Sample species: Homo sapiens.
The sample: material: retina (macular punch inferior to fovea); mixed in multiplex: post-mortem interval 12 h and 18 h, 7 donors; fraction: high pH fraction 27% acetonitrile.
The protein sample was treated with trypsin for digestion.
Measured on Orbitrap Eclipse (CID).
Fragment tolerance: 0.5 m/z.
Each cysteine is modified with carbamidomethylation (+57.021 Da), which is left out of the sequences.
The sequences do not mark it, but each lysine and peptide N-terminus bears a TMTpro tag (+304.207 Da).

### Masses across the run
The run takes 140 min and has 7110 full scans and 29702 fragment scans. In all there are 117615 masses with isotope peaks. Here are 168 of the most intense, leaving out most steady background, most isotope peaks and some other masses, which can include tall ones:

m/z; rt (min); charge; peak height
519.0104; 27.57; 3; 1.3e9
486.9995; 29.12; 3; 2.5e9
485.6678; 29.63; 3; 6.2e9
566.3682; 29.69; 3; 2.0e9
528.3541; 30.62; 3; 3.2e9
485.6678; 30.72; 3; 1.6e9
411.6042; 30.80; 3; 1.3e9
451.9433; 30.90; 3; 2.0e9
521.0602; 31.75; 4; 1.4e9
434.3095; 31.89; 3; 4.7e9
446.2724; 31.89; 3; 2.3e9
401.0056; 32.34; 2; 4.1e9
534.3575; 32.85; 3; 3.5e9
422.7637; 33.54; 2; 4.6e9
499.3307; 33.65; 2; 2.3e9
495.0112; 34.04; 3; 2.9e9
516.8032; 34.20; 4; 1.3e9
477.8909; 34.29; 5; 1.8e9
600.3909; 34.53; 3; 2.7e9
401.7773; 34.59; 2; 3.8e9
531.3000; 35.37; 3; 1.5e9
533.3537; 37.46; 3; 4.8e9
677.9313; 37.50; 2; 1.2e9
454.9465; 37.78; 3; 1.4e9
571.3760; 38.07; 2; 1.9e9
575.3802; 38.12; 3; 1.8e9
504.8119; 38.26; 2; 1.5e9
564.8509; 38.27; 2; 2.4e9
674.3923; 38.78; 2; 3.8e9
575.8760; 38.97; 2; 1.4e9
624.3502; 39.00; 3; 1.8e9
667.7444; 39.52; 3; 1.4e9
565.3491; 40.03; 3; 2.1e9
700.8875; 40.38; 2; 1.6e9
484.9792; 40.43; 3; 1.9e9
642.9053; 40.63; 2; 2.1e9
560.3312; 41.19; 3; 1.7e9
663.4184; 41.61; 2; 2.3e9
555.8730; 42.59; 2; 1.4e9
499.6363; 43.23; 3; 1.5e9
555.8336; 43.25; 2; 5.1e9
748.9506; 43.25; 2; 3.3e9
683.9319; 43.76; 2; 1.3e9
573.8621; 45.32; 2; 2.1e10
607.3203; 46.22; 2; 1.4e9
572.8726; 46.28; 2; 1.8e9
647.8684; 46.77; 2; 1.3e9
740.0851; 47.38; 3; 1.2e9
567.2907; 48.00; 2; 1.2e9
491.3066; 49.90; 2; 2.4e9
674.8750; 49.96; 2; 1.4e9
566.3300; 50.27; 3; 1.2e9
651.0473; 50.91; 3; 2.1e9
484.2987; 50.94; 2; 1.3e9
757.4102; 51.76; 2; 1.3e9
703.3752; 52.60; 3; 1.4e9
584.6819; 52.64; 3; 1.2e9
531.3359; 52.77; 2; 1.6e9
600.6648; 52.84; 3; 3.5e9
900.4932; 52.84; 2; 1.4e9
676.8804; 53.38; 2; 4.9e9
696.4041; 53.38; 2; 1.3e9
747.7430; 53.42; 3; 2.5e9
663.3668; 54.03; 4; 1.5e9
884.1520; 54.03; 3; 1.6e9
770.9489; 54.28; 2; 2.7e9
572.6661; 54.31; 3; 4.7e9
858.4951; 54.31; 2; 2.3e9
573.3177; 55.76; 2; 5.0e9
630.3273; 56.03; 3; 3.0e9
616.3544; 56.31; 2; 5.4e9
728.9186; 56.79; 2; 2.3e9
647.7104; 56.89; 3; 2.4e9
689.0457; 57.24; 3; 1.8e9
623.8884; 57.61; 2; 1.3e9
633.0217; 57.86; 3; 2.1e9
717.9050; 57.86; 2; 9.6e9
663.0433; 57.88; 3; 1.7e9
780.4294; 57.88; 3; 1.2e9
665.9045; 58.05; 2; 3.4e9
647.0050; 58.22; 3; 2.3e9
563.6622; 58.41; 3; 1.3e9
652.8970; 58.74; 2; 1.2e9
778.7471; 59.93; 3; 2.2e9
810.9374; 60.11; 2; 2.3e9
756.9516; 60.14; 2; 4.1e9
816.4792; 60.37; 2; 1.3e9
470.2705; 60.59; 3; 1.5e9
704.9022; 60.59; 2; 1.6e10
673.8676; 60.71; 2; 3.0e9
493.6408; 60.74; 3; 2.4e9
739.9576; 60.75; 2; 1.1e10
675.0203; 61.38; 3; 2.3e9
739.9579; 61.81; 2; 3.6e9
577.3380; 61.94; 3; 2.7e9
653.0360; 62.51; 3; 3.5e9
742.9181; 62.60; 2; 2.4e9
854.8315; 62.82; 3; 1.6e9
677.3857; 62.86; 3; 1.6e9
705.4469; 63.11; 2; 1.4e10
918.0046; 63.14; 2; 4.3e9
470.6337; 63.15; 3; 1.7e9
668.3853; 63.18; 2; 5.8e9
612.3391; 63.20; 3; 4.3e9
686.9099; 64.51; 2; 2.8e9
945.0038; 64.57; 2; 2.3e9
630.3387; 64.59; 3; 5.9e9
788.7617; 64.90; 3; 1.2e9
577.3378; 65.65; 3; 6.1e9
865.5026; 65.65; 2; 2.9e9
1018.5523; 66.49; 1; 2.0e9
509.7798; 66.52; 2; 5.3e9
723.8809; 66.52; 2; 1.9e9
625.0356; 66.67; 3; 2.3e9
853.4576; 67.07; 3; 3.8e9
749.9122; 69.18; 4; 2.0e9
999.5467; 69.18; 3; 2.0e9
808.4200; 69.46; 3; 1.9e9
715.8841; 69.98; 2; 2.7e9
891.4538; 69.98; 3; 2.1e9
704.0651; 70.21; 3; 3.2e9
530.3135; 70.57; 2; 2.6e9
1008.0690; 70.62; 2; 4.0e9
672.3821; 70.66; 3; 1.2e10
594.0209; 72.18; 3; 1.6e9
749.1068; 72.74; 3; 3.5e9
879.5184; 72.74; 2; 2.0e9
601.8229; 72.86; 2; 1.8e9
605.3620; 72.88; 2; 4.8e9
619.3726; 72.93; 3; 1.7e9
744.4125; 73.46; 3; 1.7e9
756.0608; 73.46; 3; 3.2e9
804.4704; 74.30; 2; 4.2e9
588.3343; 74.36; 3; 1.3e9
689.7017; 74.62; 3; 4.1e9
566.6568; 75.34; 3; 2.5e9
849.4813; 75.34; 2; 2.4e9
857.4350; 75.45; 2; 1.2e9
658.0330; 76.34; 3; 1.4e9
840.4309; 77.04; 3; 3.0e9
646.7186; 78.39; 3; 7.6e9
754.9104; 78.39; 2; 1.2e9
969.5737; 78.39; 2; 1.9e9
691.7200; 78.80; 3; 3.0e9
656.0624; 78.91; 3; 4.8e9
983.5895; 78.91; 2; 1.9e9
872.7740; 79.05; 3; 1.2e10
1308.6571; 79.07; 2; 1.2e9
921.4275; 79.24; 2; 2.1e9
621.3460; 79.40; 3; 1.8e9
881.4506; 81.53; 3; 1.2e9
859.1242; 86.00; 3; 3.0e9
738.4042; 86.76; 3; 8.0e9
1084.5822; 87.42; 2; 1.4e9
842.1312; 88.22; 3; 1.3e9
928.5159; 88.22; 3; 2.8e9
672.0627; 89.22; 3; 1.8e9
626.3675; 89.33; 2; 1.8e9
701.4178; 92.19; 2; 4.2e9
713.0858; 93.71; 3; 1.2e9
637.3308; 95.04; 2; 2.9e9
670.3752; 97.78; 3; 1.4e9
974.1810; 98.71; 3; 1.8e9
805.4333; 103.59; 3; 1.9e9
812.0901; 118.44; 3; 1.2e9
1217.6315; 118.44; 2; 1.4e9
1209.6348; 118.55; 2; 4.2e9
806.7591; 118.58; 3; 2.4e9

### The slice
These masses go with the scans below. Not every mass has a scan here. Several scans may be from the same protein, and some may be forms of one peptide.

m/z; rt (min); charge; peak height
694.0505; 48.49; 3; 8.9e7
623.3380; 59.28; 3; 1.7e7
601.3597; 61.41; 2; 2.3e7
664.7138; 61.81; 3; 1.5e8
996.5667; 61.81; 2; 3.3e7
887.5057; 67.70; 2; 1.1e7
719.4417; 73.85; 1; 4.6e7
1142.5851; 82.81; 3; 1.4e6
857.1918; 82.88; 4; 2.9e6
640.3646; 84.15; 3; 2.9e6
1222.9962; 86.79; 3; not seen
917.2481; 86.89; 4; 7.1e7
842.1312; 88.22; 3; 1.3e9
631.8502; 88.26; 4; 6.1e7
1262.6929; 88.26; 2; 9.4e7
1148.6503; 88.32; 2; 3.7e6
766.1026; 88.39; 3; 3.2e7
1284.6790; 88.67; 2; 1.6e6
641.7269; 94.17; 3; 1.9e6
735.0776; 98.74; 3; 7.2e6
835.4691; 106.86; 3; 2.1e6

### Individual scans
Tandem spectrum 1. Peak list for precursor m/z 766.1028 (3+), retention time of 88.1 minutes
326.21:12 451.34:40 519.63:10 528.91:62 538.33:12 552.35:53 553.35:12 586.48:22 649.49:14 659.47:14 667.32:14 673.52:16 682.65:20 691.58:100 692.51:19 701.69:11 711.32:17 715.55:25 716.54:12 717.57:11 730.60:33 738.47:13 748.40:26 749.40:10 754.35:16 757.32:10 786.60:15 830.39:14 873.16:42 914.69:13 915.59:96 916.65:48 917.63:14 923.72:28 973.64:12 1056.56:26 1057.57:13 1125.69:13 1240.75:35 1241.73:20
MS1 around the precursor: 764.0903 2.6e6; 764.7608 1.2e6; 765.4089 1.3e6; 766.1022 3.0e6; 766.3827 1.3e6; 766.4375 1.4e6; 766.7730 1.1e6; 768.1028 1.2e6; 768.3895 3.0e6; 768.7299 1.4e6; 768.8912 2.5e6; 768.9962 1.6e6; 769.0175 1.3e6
Peptide: VIGVLEPLDPEDYTK
Probability correct: 0.99
Assignments:
451.34	y1+
528.91	y6++
552.35	y2+
553.35	y2+ isotope
586.48	y7++
673.52	b4+
691.58	y9++
715.55	y3+
716.54	y3+ isotope
786.60	b5+
830.39	y4+
873.16	b13++
914.69	b14-H2O++
915.59	b6+
916.65	b6+ isotope
923.72	b14++
1056.56	y6+
1057.57	y6+ isotope
1125.69	b8+
1240.75	b9+
1241.73	b9+ isotope

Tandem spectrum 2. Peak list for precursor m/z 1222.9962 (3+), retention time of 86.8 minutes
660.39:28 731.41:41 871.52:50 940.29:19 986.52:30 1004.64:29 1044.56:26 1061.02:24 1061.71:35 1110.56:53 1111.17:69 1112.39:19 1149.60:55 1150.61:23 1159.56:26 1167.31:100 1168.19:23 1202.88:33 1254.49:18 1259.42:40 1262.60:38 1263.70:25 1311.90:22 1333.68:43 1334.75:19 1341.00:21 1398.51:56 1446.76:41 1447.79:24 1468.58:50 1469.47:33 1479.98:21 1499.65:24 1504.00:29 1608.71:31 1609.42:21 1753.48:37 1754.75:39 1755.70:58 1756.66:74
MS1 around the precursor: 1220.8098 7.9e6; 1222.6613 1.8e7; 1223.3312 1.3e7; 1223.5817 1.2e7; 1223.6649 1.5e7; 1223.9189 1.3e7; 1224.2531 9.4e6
Peptide: QQVAPTDDETGKELVLALYDYQEK picked at isotope +1
Probability correct: 0.90
Assignments:
660.39	b3+
731.41	b4+
871.52	y4+
940.29	b12++
986.52	y5+
1004.64	b13++
1044.56	b7+
1061.02	b14++
1110.56	b15++ or y13++
1149.60	y6+
1150.61	y6+ isotope
1159.56	b8+
1167.31	b16++
1202.88	b17++
1254.49	y16++
1259.42	b18++
1262.60	y7+
1263.70	y7+ isotope
1311.90	y17++
1333.68	y8+
1334.75	y8+ isotope
1341.00	b19++
1398.51	b20++
1446.76	y9+
1447.79	y9+ isotope
1468.58	y20++
1479.98	b21++
1504.00	y21++
1608.71	b23++

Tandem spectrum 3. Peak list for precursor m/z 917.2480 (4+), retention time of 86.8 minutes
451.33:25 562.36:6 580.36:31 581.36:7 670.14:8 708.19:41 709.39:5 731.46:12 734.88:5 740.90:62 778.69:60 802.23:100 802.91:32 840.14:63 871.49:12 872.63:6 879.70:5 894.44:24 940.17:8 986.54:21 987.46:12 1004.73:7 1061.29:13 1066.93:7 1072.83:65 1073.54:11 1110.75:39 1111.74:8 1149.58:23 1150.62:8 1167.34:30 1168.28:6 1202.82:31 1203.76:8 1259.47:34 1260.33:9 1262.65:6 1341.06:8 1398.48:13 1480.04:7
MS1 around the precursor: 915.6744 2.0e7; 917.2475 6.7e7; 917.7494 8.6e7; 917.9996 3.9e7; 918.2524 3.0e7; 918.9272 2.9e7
Peptide: QQVAPTDDETGKELVLALYDYQEK
Probability correct: 0.99
Assignments:
451.33	y1+
562.36	y2-H2O+
580.36	y2+
581.36	y2+ isotope
731.46	b4+
740.90	y13+++
871.49	y4+
872.63	y4+ isotope
894.44	y12++
940.17	b12++
986.54	y5+
987.46	y5+ isotope
1004.73	b13++
1061.29	b14++
1110.75	b15++ or y13++
1149.58	y6+
1150.62	y6+ isotope
1167.34	b16++
1202.82	b17++
1259.47	b18++
1262.65	y7+
1341.06	b19++
1398.48	b20++
1480.04	b21++

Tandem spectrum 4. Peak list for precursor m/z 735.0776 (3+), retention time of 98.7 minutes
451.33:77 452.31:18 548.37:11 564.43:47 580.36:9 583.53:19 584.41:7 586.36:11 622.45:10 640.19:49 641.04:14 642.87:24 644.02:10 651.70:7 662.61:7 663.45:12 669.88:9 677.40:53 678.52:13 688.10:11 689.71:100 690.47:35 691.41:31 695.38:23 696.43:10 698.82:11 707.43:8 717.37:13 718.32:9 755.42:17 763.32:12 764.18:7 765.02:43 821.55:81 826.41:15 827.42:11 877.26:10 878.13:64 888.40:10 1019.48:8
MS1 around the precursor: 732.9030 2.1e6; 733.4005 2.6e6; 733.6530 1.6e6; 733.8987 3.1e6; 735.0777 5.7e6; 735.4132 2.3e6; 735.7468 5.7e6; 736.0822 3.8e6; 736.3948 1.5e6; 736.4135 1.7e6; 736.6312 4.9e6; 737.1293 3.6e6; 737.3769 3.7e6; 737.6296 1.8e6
Peptide: VYVELQELVMDEK
Probability correct: 0.90
Assignments:
451.33	y1+
452.31	y1+ isotope
580.36	y2+
583.53	b7++
640.19	b8++
689.71	b9++
695.38	y3+
696.43	y3+ isotope
826.41	y4+
877.26	b12++

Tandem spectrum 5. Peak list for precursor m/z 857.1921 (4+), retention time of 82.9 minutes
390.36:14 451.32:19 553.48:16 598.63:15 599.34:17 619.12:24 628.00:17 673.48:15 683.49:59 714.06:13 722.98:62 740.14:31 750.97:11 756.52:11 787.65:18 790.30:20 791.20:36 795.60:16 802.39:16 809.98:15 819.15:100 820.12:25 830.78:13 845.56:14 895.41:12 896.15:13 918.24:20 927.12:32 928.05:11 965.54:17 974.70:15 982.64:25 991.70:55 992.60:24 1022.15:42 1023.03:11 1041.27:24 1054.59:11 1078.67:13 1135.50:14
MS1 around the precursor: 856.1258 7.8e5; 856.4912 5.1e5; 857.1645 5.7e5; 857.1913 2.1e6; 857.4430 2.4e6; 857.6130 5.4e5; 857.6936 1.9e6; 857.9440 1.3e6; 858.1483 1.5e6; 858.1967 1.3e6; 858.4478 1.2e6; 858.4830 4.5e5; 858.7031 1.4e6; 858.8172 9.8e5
Peptide: TYLLDGSCMVEESGTLESQLEATKR
Probability correct: 0.99
Assignments:
390.36	y4++
619.12	y8++
683.49	y9++
722.98	b10++
740.14	y10++
795.60	b4+
819.15	y12++
895.41	b13++
927.12	y14++
965.54	b15-H2O++
974.70	b15++
982.64	y15-H2O++
991.70	y15++
1022.15	b16-H2O++
1041.27	y16++
1054.59	b7+

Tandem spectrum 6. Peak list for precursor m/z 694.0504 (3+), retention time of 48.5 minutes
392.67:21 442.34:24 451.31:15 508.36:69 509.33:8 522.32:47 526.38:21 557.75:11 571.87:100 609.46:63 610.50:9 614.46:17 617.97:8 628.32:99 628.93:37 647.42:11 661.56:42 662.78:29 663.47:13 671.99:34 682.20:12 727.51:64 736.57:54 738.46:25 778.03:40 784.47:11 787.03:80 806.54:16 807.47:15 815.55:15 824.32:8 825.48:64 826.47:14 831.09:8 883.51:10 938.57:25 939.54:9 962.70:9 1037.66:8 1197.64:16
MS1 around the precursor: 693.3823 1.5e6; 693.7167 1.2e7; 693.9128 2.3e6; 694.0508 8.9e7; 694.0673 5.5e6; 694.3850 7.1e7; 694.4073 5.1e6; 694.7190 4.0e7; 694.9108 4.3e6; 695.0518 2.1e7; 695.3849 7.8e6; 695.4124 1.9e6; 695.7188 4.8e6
Peptide: DLNHVCVISETGK
Probability correct: 0.99
Assignments:
392.67	b4++
442.34	b5++
451.31	y1+
508.36	y2+
509.33	y2+ isotope
522.32	b6++
571.87	b7++
609.46	y3+
610.50	y3+ isotope
628.32	b8++
647.42	b3+
671.99	b9++
727.51	b10-H2O++
736.57	b10++
738.46	y4+
778.03	b11-H2O++
784.47	b4+
787.03	b11++
806.54	b12-H2O++
815.55	b12++
825.48	y5+
826.47	y5+ isotope
831.09	y12++
883.51	b5+
938.57	y6+
939.54	y6+ isotope
1037.66	y7+
1197.64	y8+

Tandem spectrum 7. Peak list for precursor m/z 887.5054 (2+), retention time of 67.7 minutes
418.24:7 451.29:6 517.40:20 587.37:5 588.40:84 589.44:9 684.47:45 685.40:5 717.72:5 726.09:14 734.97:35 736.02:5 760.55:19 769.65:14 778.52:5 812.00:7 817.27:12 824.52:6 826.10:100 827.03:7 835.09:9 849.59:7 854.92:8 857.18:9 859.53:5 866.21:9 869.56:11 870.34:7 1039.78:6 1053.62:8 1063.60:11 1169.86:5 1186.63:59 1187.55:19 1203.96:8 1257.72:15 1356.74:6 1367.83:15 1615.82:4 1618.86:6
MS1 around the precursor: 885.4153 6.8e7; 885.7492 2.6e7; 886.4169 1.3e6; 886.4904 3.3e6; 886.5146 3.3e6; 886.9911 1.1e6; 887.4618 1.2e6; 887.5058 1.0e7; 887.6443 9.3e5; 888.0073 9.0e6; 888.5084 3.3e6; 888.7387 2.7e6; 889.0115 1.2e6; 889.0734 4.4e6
Peptide: IVAPPGGRSN[Deamidated]ITSLS
Probability correct: 0.65
Close rivals: IVAPPGGR[Deamidated]SNITSLS (0.10)
Assignments (top candidate):
418.24	b1+
517.40	b2+
588.40	b3+
589.44	b3+ isotope
684.47	b11++
726.09	b12-H2O++
734.97	b12++
769.65	b13-H2O++
778.52	b13++
826.10	b14-H2O++
835.09	b14++
1186.63	y12+
1187.55	y12+ isotope
1257.72	y13+
1356.74	y14+
1367.83	b11+

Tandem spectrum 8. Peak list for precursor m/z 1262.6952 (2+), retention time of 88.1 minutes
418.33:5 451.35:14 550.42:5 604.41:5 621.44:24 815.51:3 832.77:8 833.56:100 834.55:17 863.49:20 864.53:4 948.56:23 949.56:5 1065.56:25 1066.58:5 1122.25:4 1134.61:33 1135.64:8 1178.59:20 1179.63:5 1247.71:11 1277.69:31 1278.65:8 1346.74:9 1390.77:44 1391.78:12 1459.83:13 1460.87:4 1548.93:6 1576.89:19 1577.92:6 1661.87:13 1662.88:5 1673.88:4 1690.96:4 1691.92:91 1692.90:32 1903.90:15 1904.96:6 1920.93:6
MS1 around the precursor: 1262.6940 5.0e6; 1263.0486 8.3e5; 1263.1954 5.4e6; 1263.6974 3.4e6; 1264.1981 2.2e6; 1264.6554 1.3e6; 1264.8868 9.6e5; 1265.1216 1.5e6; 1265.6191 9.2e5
Peptide: ISVGSDSDLVIWDPDAVK
Probability correct: 0.99
Assignments:
418.33	b1+
451.35	y1+
550.42	y2+
621.44	y3+
815.51	y5-H2O+
833.56	y5+
834.55	y5+ isotope
863.49	b6+
864.53	b6+ isotope
948.56	y6+
949.56	y6+ isotope
1065.56	b8+
1066.58	b8+ isotope
1134.61	y7+
1135.64	y7+ isotope
1178.59	b9+
1179.63	b9+ isotope
1247.71	y8+
1277.69	b10+
1278.65	b10+ isotope
1346.74	y9+
1390.77	b11+
1391.78	b11+ isotope
1459.83	y10+
1460.87	y10+ isotope
1548.93	a12+
1576.89	b12+
1577.92	b12+ isotope
1661.87	y12+
1662.88	y12+ isotope
1673.88	b13-H2O+
1691.92	b13+
1692.90	b13+ isotope
1903.90	b15+
1904.96	b15+ isotope
1920.93	y15+

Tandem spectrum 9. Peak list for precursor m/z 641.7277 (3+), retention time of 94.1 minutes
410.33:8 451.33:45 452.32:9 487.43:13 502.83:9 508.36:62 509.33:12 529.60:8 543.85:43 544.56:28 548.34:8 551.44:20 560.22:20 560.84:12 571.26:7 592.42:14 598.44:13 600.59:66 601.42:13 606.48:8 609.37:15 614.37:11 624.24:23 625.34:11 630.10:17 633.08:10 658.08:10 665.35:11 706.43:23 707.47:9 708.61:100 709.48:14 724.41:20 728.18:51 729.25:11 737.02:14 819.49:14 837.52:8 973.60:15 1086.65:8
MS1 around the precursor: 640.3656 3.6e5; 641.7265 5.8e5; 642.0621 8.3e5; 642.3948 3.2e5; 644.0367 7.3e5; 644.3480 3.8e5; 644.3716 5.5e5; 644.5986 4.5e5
Peptide: VLIVEDIIDTGK
Probability correct: 0.99
Assignments:
451.33	y1+
452.32	y1+ isotope
487.43	b6++
508.36	y2+
509.33	y2+ isotope
543.85	b7++
600.59	b8++
609.37	y3+
658.08	b9++
706.43	y4-H2O+
707.47	y4-H2O+ isotope
708.61	b10++
724.41	y4+
728.18	b11-H2O++
737.02	b11++
819.49	y5-H2O+
837.52	y5+
973.60	b6+
1086.65	b7+

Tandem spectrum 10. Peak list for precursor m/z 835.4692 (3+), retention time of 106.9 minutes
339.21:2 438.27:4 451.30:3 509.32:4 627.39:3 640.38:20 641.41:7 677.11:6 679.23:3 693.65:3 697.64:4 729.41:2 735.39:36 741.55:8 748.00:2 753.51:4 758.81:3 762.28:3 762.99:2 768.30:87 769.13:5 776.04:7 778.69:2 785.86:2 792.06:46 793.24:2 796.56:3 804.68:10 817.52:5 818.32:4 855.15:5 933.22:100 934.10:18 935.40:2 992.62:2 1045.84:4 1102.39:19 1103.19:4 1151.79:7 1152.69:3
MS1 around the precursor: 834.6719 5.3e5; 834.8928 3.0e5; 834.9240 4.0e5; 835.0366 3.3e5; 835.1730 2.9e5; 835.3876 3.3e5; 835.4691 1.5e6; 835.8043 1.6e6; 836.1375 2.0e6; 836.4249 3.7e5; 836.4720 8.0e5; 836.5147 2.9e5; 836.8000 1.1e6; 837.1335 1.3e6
Peptide: LFEDELTLDNLTRPQLVAL
Probability correct: 0.85
Assignments:
640.38	y6+
641.41	y6+ isotope
677.11	y12++
748.00	b10++
796.56	y7+
804.68	b11++
855.15	b12++
933.22	b13++
1045.84	b15++
1102.39	b16++
1151.79	b17++

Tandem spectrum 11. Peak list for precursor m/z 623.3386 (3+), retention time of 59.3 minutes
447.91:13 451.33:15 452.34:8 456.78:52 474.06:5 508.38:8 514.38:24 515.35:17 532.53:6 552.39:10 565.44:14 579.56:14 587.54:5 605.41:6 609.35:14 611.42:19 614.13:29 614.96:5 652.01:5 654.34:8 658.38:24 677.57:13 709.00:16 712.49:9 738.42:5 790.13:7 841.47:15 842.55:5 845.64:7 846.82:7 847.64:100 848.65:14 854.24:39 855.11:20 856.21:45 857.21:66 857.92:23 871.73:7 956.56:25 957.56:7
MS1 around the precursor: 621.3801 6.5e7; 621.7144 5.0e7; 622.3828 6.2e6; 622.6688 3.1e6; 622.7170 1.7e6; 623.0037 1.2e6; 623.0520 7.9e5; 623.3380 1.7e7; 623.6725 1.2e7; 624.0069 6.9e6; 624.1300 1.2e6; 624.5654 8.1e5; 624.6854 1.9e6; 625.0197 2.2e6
Peptide: FIFEDQIRPQDR
Probability correct: 0.99
Assignments:
447.91	y7-H2O++
456.78	y7++
514.38	y8++
515.35	y4+
565.44	b2+
654.34	y5-NH3+
677.57	b8++
709.00	y11++
712.49	b3+
790.13	b10++
841.47	b4+
842.55	b4+ isotope
847.64	b11++
956.56	b5+
957.56	b5+ isotope

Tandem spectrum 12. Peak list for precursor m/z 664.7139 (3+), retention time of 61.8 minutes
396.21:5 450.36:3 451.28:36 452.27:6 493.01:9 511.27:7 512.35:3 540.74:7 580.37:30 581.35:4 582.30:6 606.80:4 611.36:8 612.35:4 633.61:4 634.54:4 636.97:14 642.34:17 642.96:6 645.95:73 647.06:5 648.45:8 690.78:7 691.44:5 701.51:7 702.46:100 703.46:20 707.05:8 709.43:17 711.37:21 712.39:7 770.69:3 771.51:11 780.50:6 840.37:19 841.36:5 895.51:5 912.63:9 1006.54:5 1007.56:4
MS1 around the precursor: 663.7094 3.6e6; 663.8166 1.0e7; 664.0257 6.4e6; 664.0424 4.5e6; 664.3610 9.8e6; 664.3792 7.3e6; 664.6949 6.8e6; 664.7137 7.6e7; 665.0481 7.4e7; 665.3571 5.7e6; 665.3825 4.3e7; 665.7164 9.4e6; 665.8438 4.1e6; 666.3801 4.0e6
Peptide: NLGIPLGQDAEEK
Probability correct: 0.99
Assignments:
451.28	y1+
452.27	y1+ isotope
580.37	y2+
581.35	y2+ isotope
636.97	y9-H2O++
642.34	b10++
645.95	y9++
691.44	y3-H2O+
702.46	b4+ or y10++
707.05	b11++
709.43	y3+
771.51	b12++ or a5+
780.50	y4+
895.51	y5+
912.63	b6+
1006.54	y6-NH3+

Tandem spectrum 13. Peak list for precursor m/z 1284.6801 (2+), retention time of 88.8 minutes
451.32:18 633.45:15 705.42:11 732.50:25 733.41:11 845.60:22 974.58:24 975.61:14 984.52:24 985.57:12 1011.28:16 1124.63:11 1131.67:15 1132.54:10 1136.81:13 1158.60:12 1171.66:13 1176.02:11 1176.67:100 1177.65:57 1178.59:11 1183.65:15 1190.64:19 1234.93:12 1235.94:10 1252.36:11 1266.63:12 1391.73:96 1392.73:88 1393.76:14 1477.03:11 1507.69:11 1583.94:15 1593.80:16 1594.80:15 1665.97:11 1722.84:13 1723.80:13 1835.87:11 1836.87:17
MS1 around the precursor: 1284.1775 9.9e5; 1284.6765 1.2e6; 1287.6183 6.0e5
Peptide: AVSAVLESDPYFGFEEAK picked at isotope +1
Probability correct: 0.90
Assignments:
451.32	y1+
633.45	b4+
732.50	b5+
733.41	b5+ isotope
845.60	b6+
974.58	b7+
975.61	b7+ isotope
984.52	y6+
985.57	y6+ isotope
1131.67	y7+
1132.54	y7+ isotope
1158.60	b9-H2O+
1176.67	b9+
1177.65	b9+ isotope
1391.73	y9+
1392.73	y9+ isotope
1583.94	b12+
1593.80	y11+
1594.80	y11+ isotope
1722.84	y12+
1723.80	y12+ isotope
1835.87	y13+

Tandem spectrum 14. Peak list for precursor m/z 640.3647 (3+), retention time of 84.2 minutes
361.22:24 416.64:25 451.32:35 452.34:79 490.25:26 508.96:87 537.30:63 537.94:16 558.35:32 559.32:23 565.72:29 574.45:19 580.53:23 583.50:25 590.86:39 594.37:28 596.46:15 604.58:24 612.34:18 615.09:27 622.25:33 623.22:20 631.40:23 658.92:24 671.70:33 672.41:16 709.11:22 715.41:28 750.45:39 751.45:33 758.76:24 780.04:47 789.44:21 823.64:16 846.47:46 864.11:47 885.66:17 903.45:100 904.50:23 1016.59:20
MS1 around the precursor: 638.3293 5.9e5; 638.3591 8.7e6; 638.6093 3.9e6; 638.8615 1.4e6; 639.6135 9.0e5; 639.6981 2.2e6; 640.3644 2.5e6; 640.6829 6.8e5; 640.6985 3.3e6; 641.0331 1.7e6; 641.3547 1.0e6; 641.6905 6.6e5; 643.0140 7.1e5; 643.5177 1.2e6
Peptide: LETLAAIGGGELESVR
Probability correct: 0.90
Assignments:
361.22	y3+
452.34	y9++
490.25	y4+
508.96	y10++
537.30	b8++
565.72	b9++
594.37	b10++
658.92	b11++
715.41	b12++ or y6-NH3+
780.04	b13++
789.44	y7+
823.64	b14++
846.47	y8+
864.11	b15-H2O++
903.45	y9+
904.50	y9+ isotope
1016.59	b7+ or y10+

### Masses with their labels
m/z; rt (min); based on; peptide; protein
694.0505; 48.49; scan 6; DLNHVCVISETGK; HPRT1
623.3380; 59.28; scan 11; FIFEDQIRPQDR; SLC4A1
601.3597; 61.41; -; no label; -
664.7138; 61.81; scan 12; NLGIPLGQDAEEK; SLC25A24
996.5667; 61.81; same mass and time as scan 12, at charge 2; NLGIPLGQDAEEK; SLC25A24
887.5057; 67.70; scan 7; IVAPPGGRSN[Deamidated]ITSLS (uncertain); DPYSL3, if the peptide is right
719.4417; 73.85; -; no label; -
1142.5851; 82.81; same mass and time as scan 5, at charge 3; TYLLDGSCMVEESGTLESQLEATKR; SPTAN1
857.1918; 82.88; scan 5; TYLLDGSCMVEESGTLESQLEATKR; SPTAN1
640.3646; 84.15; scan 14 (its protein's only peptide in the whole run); LETLAAIGGGELESVR; PDE4DIP (rests on one peptide)
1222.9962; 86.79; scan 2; QQVAPTDDETGKELVLALYDYQEK picked at isotope +1; SPTAN1
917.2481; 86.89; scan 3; QQVAPTDDETGKELVLALYDYQEK; SPTAN1
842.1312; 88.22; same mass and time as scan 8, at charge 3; ISVGSDSDLVIWDPDAVK; DPYSL3
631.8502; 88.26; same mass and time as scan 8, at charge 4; ISVGSDSDLVIWDPDAVK; DPYSL3
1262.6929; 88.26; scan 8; ISVGSDSDLVIWDPDAVK; DPYSL3
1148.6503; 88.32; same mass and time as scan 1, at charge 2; VIGVLEPLDPEDYTK; GFM1
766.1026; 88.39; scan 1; VIGVLEPLDPEDYTK; GFM1
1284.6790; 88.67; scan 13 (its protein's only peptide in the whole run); AVSAVLESDPYFGFEEAK picked at isotope +1; PANK4 (rests on one peptide)
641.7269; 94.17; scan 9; VLIVEDIIDTGK; HPRT1
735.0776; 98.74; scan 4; VYVELQELVMDEK; SLC4A1
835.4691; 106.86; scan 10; LFEDELTLDNLTRPQLVAL; LETM1

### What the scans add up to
- Scans 2, 3 and 5: 2 peptides of Spectrin alpha chain, non-erythrocytic 1 (SPTAN1, Q13813). These scans cover residues 958-981 and 2226-2250 of its 2472 residues.
- Scans 4 and 11: 2 peptides of Band 3 anion transport protein (SLC4A1, P02730). These scans cover residues 57-69 and 139-150 of its 911 residues.
- Scans 6 and 9: 2 peptides of Hypoxanthine-guanine phosphoribosyltransferase (HPRT1, P00492). These scans cover residues 130-141 and 201-213 of its 218 residues.